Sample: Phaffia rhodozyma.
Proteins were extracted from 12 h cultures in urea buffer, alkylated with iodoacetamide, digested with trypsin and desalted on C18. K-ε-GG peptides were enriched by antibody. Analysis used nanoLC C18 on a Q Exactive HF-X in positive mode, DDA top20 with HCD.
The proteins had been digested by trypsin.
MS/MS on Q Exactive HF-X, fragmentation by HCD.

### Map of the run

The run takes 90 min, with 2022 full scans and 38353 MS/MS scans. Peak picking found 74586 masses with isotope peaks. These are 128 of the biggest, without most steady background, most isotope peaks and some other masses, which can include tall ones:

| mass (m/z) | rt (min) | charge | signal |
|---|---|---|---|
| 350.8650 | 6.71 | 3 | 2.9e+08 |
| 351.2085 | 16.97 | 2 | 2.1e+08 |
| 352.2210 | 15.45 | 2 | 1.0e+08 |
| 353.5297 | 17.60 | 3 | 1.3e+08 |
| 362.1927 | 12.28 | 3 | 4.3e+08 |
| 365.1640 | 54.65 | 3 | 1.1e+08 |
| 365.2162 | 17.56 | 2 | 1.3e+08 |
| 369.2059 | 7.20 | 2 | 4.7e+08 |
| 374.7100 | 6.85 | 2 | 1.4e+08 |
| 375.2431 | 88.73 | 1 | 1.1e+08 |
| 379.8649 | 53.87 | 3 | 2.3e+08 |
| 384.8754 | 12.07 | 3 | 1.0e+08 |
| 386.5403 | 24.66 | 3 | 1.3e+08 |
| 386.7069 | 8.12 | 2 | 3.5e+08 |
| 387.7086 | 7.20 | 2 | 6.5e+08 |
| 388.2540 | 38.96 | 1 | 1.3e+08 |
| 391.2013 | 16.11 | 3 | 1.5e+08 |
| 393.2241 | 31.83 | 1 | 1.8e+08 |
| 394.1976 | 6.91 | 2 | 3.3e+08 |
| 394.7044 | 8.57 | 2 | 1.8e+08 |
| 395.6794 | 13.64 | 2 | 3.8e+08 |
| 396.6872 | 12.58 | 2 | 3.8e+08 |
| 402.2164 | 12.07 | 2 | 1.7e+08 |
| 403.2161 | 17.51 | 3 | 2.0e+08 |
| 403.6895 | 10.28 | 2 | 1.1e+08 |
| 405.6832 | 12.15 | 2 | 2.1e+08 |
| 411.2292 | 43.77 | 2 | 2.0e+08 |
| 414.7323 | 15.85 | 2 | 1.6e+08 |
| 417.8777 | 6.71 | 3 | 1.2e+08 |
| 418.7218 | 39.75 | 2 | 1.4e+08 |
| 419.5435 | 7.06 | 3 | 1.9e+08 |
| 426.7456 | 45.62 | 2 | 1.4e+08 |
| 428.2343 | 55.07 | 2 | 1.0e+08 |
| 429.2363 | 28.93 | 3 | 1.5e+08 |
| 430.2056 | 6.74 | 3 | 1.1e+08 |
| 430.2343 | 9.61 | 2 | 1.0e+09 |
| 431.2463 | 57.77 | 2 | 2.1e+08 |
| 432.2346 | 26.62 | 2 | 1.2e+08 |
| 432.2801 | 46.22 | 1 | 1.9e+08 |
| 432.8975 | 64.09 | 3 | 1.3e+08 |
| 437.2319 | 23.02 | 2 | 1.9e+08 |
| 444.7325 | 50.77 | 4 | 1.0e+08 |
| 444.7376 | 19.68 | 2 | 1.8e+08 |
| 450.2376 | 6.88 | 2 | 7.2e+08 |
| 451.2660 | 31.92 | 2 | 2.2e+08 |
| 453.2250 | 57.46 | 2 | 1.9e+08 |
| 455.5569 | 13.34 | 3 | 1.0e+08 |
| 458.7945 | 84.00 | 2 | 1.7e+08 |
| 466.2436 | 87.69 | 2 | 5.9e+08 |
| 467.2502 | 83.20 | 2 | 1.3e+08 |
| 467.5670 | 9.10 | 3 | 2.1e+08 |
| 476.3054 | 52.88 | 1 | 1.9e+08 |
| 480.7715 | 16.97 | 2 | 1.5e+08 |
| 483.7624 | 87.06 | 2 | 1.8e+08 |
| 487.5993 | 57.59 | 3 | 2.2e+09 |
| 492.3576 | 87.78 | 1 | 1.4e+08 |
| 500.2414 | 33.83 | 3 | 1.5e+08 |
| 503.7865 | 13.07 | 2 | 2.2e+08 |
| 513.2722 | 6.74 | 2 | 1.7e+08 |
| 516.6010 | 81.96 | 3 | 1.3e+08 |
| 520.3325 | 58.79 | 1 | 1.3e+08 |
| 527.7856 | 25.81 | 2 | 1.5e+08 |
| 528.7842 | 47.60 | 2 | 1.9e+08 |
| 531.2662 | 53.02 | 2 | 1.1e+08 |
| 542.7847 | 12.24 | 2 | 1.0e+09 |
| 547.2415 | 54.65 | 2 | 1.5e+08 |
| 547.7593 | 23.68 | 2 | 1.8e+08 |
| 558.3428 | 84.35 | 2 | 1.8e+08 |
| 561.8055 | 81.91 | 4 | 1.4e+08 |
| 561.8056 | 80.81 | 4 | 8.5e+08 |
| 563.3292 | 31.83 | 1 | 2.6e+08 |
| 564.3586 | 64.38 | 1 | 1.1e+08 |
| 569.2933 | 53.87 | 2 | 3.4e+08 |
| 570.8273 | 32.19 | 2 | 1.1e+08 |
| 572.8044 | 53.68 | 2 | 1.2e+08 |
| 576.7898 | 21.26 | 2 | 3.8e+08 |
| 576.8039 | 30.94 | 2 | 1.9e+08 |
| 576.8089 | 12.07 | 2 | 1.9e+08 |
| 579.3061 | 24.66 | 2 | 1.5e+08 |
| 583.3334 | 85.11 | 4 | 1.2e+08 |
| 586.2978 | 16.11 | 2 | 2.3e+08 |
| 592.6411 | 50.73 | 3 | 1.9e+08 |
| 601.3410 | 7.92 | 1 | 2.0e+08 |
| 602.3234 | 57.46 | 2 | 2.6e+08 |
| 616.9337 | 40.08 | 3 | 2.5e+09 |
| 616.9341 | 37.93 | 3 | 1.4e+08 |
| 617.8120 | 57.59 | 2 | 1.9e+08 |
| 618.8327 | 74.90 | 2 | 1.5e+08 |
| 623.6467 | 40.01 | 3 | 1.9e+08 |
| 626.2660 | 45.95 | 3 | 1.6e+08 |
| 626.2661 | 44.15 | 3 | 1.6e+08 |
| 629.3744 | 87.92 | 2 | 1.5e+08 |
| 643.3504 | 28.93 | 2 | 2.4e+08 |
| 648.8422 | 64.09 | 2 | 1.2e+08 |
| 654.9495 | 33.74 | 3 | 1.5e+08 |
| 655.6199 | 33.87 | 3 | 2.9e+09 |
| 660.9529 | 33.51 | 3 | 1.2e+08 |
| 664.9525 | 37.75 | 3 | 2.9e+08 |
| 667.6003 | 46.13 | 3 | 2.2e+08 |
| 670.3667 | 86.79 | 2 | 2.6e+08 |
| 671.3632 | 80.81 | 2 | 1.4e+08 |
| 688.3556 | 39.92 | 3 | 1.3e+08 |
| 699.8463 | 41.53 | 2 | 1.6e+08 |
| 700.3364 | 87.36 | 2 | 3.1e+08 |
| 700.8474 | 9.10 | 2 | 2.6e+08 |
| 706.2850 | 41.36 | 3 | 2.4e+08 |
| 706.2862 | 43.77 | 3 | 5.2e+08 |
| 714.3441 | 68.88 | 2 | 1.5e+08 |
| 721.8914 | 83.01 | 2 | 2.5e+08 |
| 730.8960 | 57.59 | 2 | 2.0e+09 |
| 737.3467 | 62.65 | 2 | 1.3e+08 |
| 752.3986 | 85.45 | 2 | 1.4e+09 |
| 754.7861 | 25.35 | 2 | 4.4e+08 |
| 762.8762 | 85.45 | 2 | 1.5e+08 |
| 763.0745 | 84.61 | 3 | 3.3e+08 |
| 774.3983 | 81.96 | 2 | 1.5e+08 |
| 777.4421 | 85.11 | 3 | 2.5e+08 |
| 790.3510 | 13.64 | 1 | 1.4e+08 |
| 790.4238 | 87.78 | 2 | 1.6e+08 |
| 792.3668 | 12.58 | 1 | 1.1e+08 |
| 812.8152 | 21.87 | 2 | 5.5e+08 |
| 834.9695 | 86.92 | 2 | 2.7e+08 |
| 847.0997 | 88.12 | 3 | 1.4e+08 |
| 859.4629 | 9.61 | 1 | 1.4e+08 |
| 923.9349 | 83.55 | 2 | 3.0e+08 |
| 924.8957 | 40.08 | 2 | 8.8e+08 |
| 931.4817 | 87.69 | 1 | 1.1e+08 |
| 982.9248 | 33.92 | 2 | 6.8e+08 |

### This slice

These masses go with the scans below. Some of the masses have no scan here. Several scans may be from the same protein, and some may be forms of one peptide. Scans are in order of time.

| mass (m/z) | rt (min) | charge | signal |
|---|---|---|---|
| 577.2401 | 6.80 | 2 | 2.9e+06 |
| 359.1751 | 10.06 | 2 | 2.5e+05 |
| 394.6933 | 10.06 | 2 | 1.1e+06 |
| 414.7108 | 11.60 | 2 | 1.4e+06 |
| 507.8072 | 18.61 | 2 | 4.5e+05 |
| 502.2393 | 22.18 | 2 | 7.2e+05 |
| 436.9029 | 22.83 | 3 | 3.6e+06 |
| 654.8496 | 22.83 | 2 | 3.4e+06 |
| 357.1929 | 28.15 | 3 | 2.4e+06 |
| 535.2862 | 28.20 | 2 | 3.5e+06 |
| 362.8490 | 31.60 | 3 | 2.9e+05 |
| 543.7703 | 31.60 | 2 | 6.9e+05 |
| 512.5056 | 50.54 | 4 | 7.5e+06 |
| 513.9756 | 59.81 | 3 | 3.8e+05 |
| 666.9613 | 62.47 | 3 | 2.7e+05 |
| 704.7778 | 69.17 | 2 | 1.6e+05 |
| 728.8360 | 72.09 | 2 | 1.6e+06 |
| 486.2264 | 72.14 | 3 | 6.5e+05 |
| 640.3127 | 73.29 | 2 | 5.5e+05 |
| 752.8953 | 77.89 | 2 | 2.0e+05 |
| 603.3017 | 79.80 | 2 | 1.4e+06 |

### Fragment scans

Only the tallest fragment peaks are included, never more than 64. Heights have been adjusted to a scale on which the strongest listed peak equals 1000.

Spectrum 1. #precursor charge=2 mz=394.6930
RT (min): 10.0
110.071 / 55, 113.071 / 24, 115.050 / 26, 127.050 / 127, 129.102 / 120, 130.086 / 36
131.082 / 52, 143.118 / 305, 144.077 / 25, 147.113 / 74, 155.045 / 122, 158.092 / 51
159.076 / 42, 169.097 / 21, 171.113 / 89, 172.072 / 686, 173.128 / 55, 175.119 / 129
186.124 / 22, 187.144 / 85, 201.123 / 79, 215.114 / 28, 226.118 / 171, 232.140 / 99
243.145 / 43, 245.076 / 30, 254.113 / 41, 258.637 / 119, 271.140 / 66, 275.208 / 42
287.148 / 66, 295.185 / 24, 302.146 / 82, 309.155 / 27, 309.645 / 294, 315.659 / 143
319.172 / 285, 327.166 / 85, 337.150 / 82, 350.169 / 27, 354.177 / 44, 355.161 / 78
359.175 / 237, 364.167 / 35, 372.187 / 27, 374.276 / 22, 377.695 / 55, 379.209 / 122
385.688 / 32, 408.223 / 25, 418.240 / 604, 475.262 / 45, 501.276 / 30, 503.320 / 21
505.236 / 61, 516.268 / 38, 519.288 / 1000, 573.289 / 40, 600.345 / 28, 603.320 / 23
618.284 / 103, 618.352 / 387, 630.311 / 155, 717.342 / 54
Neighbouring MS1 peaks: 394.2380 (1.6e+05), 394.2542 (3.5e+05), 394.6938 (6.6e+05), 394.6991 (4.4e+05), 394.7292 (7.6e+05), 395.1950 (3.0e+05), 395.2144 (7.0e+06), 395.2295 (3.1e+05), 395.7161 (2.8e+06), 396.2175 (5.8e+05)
Fragment matches: 359.175: y7 2+, 630.311: y6, 315.659: y6 2+, 175.119: y1, 379.209: y3, 258.637: y4 2+, 232.140: y2, 287.148: y5 2+, 110.071: imm H, 717.342: y7, 131.082: a2, 158.092: y1-NH3, 159.076: b2, 573.289: y5, 516.268: y4, 385.688: precursor-H2O 2+, 215.114: y2-NH3, 350.169: y7-H2O 2+
Peptide: ASGGHFGR - 99%

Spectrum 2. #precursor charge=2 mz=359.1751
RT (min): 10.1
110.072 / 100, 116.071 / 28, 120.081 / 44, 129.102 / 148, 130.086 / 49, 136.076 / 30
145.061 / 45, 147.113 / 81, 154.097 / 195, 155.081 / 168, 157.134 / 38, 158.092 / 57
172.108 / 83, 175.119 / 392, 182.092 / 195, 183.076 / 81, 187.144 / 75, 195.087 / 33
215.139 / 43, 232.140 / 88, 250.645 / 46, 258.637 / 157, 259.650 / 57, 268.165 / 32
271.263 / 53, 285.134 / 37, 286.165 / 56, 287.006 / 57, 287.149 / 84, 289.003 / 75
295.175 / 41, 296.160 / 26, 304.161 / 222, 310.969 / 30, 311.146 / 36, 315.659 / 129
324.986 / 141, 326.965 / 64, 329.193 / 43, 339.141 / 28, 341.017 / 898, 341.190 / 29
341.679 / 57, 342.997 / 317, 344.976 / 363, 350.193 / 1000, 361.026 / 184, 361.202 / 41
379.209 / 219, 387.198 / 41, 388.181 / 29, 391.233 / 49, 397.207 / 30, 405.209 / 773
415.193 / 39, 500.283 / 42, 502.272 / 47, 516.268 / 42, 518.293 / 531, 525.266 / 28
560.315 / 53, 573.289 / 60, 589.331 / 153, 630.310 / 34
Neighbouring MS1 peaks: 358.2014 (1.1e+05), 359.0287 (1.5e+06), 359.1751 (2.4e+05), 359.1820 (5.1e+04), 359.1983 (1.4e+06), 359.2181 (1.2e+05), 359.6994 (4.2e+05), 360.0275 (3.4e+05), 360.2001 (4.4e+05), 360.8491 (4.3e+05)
Relative to scan 1, the neutral mass is about 71.04 Da lighter. The two peak together, so the shorter may have broken off the longer in the ion source. Shared peaks include scan 1's y2, y3, y4, y4 2+, y5, y5 2+, y6 and y6 2+.
Fragment matches: 175.119: y1, 379.209: y3, 258.637: y4 2+, 315.659: y6 2+, 110.072: imm H, 232.140: y2, 287.149: y5 2+, 573.289: y5, 158.092: y1-NH3, 145.061: b2, 120.081: imm F, 516.268: y4, 311.146: a4, 630.310: y6, 339.141: b4
Peptide: SGGHFGR - 99%

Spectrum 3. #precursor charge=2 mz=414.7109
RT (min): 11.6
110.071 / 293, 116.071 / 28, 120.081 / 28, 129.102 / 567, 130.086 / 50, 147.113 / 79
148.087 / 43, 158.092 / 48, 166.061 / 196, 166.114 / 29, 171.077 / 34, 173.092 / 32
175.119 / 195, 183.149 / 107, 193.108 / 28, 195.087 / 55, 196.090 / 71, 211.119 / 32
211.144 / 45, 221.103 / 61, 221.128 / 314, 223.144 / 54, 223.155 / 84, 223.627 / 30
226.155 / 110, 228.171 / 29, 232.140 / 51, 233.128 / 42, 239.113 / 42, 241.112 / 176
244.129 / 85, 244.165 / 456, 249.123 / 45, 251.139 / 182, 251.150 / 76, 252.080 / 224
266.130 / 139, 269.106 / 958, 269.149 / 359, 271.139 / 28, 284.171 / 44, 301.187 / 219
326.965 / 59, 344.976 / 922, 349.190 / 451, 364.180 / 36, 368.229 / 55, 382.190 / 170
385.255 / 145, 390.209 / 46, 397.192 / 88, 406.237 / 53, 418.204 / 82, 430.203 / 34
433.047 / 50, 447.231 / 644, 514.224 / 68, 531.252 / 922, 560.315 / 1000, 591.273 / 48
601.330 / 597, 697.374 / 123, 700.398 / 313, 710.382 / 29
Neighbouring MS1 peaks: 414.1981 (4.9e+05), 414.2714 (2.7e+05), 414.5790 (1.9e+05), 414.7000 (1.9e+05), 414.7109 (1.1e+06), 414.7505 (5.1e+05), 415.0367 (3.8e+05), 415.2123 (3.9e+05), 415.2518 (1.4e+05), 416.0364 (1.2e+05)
Fragment matches: 560.315: y6, 269.106: b2, 447.231: y5, 349.190: y7 2+, 110.071: imm H, 175.119: y1, 241.112: a2, 382.190: b3, 697.374: y7, 158.092: y1-NH3, 390.209: y4, 364.180: b3-H2O, 430.203: y5-NH3
Peptide: MHLGSGAR - 99%

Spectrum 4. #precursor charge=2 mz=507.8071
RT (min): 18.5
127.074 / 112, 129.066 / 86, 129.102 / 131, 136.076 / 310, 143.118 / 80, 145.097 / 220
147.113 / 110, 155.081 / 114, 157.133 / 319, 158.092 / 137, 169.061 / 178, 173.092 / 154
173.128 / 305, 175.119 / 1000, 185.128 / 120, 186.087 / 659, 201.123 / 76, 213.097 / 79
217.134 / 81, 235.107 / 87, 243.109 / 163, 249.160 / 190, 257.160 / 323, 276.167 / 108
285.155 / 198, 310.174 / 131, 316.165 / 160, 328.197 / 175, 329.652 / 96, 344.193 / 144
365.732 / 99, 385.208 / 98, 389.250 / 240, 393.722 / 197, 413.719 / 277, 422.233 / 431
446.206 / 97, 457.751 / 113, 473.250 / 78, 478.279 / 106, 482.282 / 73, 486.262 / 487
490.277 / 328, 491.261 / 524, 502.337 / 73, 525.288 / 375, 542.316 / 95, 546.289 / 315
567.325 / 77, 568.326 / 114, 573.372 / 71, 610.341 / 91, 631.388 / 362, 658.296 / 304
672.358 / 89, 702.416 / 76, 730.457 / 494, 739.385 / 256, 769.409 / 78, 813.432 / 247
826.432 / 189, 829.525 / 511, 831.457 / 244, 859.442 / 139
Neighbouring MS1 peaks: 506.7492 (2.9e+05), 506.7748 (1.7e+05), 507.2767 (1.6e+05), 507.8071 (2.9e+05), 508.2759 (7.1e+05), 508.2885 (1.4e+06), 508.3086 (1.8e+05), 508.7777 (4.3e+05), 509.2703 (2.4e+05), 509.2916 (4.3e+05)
Fragment matches: 175.119: y1, 186.087: b2, 829.525: y6, 730.457: y5, 631.388: y4, 257.160: a3, 389.250: y3, 285.155: b3, 169.061: b2-NH3, 158.092: a2, 276.167: y2, 365.732: y5 2+
Peptide: GQVVK[GG]ITR - 99%

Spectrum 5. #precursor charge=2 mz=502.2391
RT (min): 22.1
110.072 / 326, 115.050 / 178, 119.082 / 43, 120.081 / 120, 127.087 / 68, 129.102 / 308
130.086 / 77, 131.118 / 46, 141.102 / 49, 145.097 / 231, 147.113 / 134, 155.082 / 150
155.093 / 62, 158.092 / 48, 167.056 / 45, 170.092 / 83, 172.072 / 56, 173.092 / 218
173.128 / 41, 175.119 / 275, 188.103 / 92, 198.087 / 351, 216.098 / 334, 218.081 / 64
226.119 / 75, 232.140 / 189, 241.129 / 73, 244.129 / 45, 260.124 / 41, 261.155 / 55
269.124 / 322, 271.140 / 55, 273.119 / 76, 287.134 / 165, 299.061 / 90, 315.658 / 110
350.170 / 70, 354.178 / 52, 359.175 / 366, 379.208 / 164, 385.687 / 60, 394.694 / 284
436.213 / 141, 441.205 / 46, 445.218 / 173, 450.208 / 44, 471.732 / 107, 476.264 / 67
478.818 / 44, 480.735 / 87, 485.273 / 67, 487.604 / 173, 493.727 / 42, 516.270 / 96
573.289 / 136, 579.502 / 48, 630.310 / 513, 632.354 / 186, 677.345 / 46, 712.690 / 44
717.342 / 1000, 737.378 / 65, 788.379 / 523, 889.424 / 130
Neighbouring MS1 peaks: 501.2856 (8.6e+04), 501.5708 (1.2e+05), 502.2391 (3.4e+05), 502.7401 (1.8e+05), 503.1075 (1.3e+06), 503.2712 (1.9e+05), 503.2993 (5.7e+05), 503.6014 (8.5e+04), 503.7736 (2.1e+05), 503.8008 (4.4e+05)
Compared with scan 1, the neutral mass is about 215.09 Da heavier. The peaks in common include that scan's y2, y3, y4, y5, y6, y6 2+, y7 and y7 2+. Moved by the same mass, divided by the ion's charge: that scan's y5 2+ to 394.694 (y8 2+ here).
Fragment matches: 717.342: y7, 788.379: y8, 630.310: y6, 359.175: y7 2+, 198.087: b2-H2O, 216.098: b2, 110.072: imm H, 269.124: b3-H2O, 394.694: y8 2+, 175.119: y1, 145.097: internal TA-CO, 173.092: internal TA, 232.140: y2, 115.050: b1, 445.218: y9 2+, 287.134: b3, 379.208: y3, 155.082: internal TA-H2O, 436.213: y9-H2O 2+, 573.289: y5, 889.424: y9, 120.081: imm F, 315.658: y6 2+, 516.270: y4, 188.103: a2, 273.119: internal ASGG, 350.170: y7-H2O 2+, 385.687: y8-H2O 2+, 158.092: y1-NH3, 493.727: precursor-NH3 2+, 260.124: internal TAS
Peptide: [Carbamyl]-ATASGGHFGR - 90%

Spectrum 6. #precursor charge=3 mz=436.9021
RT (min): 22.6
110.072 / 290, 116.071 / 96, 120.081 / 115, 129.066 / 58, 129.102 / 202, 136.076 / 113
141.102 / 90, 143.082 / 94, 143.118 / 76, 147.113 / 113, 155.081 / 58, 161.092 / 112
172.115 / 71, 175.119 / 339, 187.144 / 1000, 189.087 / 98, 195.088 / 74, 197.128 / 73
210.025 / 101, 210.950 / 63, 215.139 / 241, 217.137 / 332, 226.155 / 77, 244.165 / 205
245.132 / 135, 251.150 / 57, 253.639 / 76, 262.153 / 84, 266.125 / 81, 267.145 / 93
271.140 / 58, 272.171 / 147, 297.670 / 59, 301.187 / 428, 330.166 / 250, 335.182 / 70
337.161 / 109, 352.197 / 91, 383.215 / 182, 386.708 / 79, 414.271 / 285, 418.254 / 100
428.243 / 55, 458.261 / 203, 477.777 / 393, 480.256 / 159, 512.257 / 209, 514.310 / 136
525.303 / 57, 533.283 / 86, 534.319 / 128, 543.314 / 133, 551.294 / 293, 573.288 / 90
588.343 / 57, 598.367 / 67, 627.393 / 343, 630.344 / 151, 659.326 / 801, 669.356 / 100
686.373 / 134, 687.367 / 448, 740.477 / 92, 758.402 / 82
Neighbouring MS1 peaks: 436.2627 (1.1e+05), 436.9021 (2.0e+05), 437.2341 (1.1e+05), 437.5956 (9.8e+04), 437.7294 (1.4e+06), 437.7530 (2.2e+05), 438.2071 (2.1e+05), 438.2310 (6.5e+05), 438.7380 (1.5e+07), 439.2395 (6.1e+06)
Fragment matches: 187.144: a2, 687.367: y7, 301.187: y3, 551.294: b6, 110.072: imm H, 414.271: y4, 330.166: internal SEI, 215.139: b2, 244.165: y2, 129.102: y1-H2O, 480.256: b5, 630.344: y6, 543.314: y5, 147.113: y1, 337.161: internal HGAA, 669.356: y7-H2O, 143.082: internal AA, 267.145: b6-H2O 2+, 352.197: b3, 533.283: b6-H2O, 758.402: y8, 266.125: internal HGA, 226.155: y2-H2O, 195.088: internal HG, 197.128: b2-H2O, 335.182: y7-H2O 2+, 129.066: internal GA, 155.081: internal GP, 271.140: internal GAAA, 251.150: internal IH, 525.303: y5-H2O
Peptide: TIHGAAAGSEIGPK - 99%

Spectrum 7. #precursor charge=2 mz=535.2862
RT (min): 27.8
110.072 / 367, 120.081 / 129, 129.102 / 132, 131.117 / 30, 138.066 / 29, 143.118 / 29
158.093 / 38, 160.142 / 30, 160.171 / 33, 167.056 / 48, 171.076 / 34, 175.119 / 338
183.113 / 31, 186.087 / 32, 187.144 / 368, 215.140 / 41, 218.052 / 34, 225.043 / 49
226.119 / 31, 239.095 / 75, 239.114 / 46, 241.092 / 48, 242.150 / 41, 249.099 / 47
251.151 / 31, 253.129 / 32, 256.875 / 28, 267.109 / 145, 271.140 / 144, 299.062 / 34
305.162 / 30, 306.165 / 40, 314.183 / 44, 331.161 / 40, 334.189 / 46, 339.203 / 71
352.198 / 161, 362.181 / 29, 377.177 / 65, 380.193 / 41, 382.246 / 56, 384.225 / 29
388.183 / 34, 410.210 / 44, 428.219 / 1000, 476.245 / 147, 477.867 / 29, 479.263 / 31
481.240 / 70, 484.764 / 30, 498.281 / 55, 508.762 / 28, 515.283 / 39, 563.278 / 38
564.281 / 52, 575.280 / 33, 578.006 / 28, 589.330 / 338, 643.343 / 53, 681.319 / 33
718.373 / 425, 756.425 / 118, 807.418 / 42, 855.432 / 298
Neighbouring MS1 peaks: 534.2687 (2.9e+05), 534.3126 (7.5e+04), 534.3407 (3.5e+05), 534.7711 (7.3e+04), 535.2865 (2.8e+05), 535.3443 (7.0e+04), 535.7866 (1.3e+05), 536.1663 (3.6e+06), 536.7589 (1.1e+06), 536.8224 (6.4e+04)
Fragment matches: 428.219: y7 2+, 718.373: y6, 187.144: a2, 110.072: imm H, 589.330: y5, 175.119: y1, 855.432: y7, 352.198: b3, 476.245: y4, 267.109: internal HE, 481.240: b4, 377.177: y3, 249.099: internal HE-H2O, 239.114: internal HE-CO, 334.189: b3-H2O, 380.193: internal IHE, 215.140: b2, 158.093: y1-NH3, 479.263: internal HELV, 251.151: internal IH, 484.764: y8 2+, 362.181: internal IHE-H2O
Peptide: TIHELVSDR - 99%

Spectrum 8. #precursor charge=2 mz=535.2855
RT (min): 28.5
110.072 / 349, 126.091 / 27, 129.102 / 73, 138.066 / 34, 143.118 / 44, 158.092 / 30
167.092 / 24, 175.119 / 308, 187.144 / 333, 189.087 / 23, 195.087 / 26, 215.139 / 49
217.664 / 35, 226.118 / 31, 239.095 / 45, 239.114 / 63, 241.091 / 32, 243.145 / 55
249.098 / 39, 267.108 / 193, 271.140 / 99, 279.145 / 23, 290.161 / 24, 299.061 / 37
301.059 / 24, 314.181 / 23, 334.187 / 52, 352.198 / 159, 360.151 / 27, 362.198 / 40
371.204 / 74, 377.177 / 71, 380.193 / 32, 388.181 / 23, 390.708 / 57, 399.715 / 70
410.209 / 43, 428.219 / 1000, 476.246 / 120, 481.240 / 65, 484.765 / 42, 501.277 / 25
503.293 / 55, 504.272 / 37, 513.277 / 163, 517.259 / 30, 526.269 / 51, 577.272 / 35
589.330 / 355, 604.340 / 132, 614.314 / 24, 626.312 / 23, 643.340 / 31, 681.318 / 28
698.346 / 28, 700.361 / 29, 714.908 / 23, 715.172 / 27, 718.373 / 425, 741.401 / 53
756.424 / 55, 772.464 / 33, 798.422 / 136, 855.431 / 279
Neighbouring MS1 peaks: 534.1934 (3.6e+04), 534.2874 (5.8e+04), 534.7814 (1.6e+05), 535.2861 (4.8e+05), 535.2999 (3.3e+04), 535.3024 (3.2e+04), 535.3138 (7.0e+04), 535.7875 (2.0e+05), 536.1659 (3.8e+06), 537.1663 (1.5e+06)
The same precursor as scan 7. Shared peaks include scan 7's y1, y3, y4, y5, y6, y7, y7 2+ and y8 2+.
Fragment matches: 428.219: y7 2+, 718.373: y6, 589.330: y5, 110.072: imm H, 187.144: a2, 175.119: y1, 855.431: y7, 267.108: internal HE, 352.198: b3, 476.246: y4, 377.177: y3, 481.240: b4, 239.114: internal HE-CO, 334.187: b3-H2O, 215.139: b2, 484.765: y8 2+, 249.098: internal HE-H2O, 380.193: internal IHE, 158.092: y1-NH3, 700.361: y6-H2O, 360.151: y3-NH3
Peptide: TIHELVSDR - 99%

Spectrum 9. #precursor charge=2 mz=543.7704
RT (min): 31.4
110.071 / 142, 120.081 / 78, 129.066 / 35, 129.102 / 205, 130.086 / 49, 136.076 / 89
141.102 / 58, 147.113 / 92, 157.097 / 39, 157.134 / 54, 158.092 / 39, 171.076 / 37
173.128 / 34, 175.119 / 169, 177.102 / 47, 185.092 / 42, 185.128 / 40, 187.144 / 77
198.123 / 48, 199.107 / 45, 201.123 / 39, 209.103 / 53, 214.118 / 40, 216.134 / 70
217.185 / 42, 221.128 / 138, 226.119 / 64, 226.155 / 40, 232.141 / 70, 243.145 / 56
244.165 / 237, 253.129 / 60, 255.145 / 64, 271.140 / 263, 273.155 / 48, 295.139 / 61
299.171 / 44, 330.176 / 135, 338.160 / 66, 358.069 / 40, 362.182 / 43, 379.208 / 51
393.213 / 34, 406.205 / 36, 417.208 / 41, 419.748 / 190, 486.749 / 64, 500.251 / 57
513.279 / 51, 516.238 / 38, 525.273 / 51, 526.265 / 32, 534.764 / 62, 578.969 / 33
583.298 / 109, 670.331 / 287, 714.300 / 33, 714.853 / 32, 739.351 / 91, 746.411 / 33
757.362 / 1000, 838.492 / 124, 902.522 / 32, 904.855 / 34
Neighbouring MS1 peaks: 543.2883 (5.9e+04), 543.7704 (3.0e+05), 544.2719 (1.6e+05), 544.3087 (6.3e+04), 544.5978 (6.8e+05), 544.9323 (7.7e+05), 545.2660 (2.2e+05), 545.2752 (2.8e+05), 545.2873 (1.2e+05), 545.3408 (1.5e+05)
Fragment matches: 757.362: y7, 670.331: y6, 175.119: y1, 330.176: b2, 583.298: y5, 739.351: y7-H2O, 120.081: imm F, 232.141: y2, 534.764: precursor-H2O 2+, 500.251: y8 2+, 379.208: y3, 362.182: y3-NH3, 417.208: b3, 158.092: y1-NH3
Peptide: SK[GG]SSGFFGR - 99%

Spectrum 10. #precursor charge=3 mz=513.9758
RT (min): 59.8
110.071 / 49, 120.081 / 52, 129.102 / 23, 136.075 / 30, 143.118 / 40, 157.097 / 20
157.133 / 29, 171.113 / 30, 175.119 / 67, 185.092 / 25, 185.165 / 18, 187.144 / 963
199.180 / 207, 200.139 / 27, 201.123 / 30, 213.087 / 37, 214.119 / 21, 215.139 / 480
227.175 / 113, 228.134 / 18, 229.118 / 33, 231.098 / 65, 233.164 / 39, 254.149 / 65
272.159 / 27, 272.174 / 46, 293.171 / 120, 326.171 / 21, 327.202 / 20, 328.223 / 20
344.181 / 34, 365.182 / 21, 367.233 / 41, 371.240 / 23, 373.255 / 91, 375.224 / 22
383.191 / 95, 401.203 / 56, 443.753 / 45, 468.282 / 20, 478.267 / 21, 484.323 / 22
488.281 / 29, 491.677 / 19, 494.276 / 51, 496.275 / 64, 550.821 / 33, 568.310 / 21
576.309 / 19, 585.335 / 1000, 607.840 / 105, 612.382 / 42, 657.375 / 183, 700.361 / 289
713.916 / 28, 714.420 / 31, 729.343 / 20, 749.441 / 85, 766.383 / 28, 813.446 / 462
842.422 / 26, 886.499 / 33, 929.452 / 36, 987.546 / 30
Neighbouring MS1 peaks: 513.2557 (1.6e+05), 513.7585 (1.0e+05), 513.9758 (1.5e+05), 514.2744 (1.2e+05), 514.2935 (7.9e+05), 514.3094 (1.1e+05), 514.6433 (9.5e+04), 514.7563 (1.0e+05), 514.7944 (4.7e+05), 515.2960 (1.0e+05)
Fragment matches: 199.180: a2, 657.375: y11 2+, 227.175: b2, 607.840: y10 2+, 749.441: y6, 175.119: y1, 494.276: y8 2+, 110.071: imm H, 272.174: y2, 443.753: y7 2+, 612.382: y5, 886.499: y7, 550.821: y9 2+, 714.420: y12 2+ isotope, 987.546: y8, 713.916: y12 2+, 371.240: y3, 375.224: y6 2+, 484.323: y4, 327.202: internal LVN
Peptide: LLVNITHHQLVPR - 99%

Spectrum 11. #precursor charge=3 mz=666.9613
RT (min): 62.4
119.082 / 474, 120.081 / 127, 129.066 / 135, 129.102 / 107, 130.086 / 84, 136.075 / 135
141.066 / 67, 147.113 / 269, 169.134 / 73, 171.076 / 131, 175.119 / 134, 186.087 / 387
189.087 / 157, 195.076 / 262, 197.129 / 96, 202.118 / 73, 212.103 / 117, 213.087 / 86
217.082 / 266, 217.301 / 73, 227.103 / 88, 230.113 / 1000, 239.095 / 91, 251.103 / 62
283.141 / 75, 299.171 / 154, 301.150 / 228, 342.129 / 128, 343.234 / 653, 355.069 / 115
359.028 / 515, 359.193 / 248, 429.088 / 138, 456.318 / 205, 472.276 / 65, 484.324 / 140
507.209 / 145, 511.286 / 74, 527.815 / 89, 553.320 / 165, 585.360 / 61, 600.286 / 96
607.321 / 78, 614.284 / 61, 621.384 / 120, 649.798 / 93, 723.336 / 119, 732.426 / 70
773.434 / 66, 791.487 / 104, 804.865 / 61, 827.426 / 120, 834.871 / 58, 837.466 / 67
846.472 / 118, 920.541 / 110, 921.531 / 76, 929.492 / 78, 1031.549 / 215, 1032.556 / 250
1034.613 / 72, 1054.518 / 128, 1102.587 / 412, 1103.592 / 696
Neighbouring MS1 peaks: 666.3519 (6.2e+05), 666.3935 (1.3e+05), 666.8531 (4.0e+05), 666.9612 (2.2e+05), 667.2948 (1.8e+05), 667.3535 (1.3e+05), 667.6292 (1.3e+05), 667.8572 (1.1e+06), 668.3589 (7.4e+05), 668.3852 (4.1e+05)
Fragment matches: 147.113: y1, 217.082: b2, 359.193: y3, 189.087: a2, 136.075: imm Y, 120.081: imm F, 723.336: y12 2+, 129.102: y1-H2O, 649.798: y11 2+, 130.086: y1-NH3, 472.276: y4, 804.865: y13 2+, 614.284: y10 2+
Peptide: TDSSYFAFC[Carbamidomethyl]SSHHLPDK - 99%
Probably co-isolated: TQAGQNFELPVK, charge 2, m/z 666.35; its peaks: 230.113: b2, 301.150: b3, 343.234: y3, 456.318: y4, 585.360: y5, 732.426: y6, 846.472: y7, 1031.549: y9, 1102.587: y10

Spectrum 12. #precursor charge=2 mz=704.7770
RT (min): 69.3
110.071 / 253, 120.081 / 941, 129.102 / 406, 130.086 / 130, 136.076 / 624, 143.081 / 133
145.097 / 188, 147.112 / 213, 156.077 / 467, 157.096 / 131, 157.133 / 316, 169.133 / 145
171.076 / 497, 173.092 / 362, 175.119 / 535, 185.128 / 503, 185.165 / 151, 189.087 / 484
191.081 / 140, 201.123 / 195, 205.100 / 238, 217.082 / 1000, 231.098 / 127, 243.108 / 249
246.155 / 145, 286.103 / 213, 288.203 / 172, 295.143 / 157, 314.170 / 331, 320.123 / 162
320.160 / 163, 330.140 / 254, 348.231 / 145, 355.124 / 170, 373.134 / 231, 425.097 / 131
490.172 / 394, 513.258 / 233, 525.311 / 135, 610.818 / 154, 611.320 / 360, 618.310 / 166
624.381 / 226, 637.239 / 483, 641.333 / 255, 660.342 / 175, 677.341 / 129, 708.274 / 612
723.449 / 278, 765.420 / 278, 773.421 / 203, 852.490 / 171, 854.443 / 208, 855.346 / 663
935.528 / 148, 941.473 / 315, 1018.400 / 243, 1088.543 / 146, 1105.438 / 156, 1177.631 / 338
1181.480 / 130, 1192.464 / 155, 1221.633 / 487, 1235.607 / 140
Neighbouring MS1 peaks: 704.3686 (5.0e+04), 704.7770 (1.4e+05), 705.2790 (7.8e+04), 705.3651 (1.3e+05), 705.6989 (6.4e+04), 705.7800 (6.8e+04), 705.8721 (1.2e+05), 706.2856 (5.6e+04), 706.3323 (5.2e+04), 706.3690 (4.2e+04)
Fragment matches: 217.082: b2, 120.081: imm F, 855.346: y7, 136.076: imm Y, 708.274: y6, 189.087: a2, 637.239: y5, 156.077: y1, 490.172: y4, 330.140: y3, 110.071: imm H, 243.108: y2, 1018.400: y8, 373.134: b4-H2O, 286.103: b3-H2O, 1105.438: y9, 1192.464: y10
Peptide: TDSSYFAFC[Carbamidomethyl]SSH - 99%

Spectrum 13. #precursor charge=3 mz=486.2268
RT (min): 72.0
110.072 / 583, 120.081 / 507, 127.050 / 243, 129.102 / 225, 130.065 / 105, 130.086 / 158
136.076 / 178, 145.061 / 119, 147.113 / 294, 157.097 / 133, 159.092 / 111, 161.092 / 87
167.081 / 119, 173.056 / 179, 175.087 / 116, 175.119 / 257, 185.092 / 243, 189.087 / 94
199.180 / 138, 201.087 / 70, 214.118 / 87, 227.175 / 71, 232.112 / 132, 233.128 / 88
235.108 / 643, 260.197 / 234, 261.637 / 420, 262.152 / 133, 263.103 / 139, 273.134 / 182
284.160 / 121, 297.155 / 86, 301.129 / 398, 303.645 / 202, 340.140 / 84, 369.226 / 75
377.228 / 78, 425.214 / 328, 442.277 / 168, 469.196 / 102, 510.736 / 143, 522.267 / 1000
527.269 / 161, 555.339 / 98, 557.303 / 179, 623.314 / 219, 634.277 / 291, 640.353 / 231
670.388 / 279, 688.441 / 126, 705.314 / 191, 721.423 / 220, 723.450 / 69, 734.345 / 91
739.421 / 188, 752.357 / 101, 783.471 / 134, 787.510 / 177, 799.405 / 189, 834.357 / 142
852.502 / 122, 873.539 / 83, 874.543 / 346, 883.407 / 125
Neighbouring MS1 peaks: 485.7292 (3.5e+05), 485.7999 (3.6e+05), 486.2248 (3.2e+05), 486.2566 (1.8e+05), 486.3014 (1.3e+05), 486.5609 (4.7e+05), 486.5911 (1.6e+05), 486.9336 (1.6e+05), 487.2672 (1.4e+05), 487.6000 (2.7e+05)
Fragment matches: 522.267: y4, 110.072: imm H, 120.081: imm F, 261.637: y4 2+, 301.129: b2, 425.214: y3, 634.277: b4, 175.119: y1, 623.314: y5, 303.645: y5-NH3 2+, 705.314: b5, 273.134: a2, 136.076: imm Y, 834.357: b6, 262.152: y2, 159.092: imm W, 469.196: b3-H2O, 752.357: y6, 734.345: y6-H2O, 201.087: internal AE
Peptide: HYWFAETPYSR - 99%

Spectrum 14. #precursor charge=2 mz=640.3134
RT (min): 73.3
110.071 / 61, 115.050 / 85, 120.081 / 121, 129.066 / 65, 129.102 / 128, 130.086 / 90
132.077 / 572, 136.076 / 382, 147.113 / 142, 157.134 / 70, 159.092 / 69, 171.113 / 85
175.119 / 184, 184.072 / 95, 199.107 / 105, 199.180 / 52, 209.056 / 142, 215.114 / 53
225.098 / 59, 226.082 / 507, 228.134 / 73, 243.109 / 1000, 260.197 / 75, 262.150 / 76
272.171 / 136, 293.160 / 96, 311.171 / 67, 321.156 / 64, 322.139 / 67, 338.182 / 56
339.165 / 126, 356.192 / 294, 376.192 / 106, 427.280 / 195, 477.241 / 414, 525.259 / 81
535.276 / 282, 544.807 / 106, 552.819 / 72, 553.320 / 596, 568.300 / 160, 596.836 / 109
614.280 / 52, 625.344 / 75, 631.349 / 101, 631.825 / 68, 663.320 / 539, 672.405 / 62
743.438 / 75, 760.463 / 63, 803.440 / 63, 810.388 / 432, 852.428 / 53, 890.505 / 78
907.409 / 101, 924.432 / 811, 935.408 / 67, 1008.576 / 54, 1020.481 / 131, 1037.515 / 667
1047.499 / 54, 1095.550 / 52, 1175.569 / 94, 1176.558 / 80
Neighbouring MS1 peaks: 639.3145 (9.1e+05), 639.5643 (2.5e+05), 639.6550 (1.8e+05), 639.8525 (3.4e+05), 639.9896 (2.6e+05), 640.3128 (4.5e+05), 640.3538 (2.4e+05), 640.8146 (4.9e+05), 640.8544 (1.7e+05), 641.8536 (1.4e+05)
Fragment matches: 243.109: b2, 924.432: y7, 1037.515: y8, 663.320: y5, 226.082: b2-NH3, 810.388: y6, 477.241: y4, 356.192: b3, 175.119: y1, 1020.481: y8-NH3, 339.165: b3-NH3, 120.081: imm F, 376.192: y3, 907.409: y7-NH3, 262.150: y2, 228.134: internal LN, 159.092: imm W, 225.098: b2-H2O, 338.182: b3-H2O, 215.114: a2
Peptide: NQLNFWTNSR - 99%

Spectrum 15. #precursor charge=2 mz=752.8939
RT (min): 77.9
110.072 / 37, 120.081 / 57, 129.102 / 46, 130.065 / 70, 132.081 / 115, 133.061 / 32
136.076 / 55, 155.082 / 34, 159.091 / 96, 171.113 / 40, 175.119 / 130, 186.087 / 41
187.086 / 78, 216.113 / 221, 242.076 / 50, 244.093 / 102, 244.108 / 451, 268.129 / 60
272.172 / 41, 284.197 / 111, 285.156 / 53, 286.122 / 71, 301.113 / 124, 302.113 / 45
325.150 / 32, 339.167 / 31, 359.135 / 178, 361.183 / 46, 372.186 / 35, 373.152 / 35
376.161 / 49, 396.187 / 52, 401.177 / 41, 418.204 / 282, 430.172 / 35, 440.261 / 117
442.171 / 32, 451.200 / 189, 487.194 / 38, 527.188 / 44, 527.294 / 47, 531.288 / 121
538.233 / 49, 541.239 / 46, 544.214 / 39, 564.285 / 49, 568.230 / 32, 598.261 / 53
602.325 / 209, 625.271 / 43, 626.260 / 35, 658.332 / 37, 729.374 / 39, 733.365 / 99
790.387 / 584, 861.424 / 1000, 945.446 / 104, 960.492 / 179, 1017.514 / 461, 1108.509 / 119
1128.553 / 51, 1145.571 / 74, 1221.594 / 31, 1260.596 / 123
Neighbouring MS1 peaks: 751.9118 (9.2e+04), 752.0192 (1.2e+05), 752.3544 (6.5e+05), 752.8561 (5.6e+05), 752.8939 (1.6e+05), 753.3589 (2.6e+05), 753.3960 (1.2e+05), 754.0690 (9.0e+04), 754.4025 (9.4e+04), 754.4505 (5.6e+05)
Fragment matches: 960.492: b9-H2O, 175.119: y1, 1108.509: y10, 440.261: y4, 284.197: b3, 945.446: y9, 136.076: imm Y, 527.294: y5, 171.113: b2, 729.374: y7, 658.332: y6, 1221.594: y11
Peptide: GIIIYSEAMSPPAR - 90%
Probably co-isolated: GWDQGVAGMAIGGER, charge 2, m/z 752.35; its peaks: 244.108: b2, 359.135: b3, 361.183: y3, 418.204: y4, 487.194: b4, 531.288: y5, 544.214: b5, 602.325: y6, 733.365: y7, 790.387: y8, 861.424: y9, 1017.514: y11, 1145.571: y12, 1260.596: y13

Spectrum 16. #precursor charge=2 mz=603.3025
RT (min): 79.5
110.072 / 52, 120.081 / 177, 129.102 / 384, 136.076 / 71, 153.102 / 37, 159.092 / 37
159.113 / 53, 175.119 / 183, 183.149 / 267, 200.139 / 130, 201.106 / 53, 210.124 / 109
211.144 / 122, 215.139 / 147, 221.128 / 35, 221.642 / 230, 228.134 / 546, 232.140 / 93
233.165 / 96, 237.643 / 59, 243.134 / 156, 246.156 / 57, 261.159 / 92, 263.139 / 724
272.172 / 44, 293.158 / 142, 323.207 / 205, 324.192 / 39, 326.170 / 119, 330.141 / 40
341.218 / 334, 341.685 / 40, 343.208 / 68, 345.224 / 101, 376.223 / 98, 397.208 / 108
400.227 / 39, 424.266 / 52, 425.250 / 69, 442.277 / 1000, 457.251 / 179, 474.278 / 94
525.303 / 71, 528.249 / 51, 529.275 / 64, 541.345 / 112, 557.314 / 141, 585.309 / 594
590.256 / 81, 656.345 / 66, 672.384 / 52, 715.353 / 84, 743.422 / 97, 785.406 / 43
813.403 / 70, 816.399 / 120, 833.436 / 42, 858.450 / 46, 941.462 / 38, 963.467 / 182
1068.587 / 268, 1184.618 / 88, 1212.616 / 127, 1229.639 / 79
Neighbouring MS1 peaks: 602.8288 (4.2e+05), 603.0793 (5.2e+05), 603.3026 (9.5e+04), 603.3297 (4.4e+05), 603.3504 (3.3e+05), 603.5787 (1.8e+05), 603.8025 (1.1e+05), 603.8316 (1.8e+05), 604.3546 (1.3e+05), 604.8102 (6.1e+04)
Fragment matches: 175.119: y1, 963.467: y7, 120.081: imm F, 243.134: b2, 215.139: a2, 816.399: y6, 715.353: y5, 529.275: y4, 272.172: y2, 400.227: y3, 159.092: imm W
Peptide: LEFTWEQPR - 90%

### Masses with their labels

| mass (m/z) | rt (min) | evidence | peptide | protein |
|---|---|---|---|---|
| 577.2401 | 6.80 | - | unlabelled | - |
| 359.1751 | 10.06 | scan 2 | SGGHFGR | S-adenosylmethionine synthase (A0A0F7SXZ6) |
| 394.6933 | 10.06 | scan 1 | ASGGHFGR | S-adenosylmethionine synthase (A0A0F7SXZ6) |
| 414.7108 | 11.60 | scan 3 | MHLGSGAR | SGNH hydrolase-type esterase domain (A0A0F7SKQ8) |
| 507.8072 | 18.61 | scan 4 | GQVVK[GG]ITR | DNA-directed RNA polymerases I, II, and III subunit RPABC1 (A0A0F7SVQ6) |
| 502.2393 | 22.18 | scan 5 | [Carbamyl]-ATASGGHFGR | S-adenosylmethionine synthase (A0A0F7SXZ6) |
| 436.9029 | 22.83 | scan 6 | TIHGAAAGSEIGPK | SGNH hydrolase-type esterase domain (A0A0F7SKQ8) |
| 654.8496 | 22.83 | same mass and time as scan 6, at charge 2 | TIHGAAAGSEIGPK | SGNH hydrolase-type esterase domain (A0A0F7SKQ8) |
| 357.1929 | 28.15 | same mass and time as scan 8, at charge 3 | TIHELVSDR | DNA-directed RNA polymerases I, II, and III subunit RPABC1 (A0A0F7SVQ6) |
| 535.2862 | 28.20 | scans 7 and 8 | TIHELVSDR | DNA-directed RNA polymerases I, II, and III subunit RPABC1 (A0A0F7SVQ6) |
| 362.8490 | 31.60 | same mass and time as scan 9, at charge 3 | SK[GG]SSGFFGR | SGNH hydrolase-type esterase domain (A0A0F7SKQ8) |
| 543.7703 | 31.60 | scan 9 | SK[GG]SSGFFGR | SGNH hydrolase-type esterase domain (A0A0F7SKQ8) |
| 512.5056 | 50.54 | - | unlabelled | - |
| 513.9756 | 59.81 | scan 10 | LLVNITHHQLVPR | DNA-directed RNA polymerases I, II, and III subunit RPABC1 (A0A0F7SVQ6) |
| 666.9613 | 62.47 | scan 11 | TDSSYFAFC[Carbamidomethyl]SSHHLPDK | SGNH hydrolase-type esterase domain (A0A0F7SKQ8) |
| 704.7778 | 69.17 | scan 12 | TDSSYFAFC[Carbamidomethyl]SSH | SGNH hydrolase-type esterase domain (A0A0F7SKQ8) |
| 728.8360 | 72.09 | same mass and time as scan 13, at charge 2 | HYWFAETPYSR | SGNH hydrolase-type esterase domain (A0A0F7SKQ8) |
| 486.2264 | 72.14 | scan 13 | HYWFAETPYSR | SGNH hydrolase-type esterase domain (A0A0F7SKQ8) |
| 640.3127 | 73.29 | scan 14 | NQLNFWTNSR | DNA-directed RNA polymerases I, II, and III subunit RPABC1 (A0A0F7SVQ6) |
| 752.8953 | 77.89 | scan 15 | GIIIYSEAMSPPAR | DNA-directed RNA polymerases I, II, and III subunit RPABC1 (A0A0F7SVQ6) |
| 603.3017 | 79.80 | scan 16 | LEFTWEQPR | S-adenosylmethionine synthase (A0A0F7SXZ6) |

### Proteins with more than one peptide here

- Scans 1, 2, 5 and 16: 4 peptides of S-adenosylmethionine synthase (A0A0F7SXZ6, Phaffia rhodozyma). These scans cover residues 369-387 of its 391 residues.
- Scans 3, 6, 9, 11, 12 and 13: 6 peptides of SGNH hydrolase-type esterase domain (A0A0F7SKQ8, Phaffia rhodozyma). These scans cover residues 73-81, 171-178, 244-260, 504-514 and 555-568 of its 606 residues.
- Scans 4, 7, 8, 10, 14 and 15: 5 peptides of DNA-directed RNA polymerases I, II, and III subunit RPABC1 (A0A0F7SVQ6, Phaffia rhodozyma). These scans cover residues 16-24, 53-62, 99-112, 132-144 and 185-192 of its 207 residues.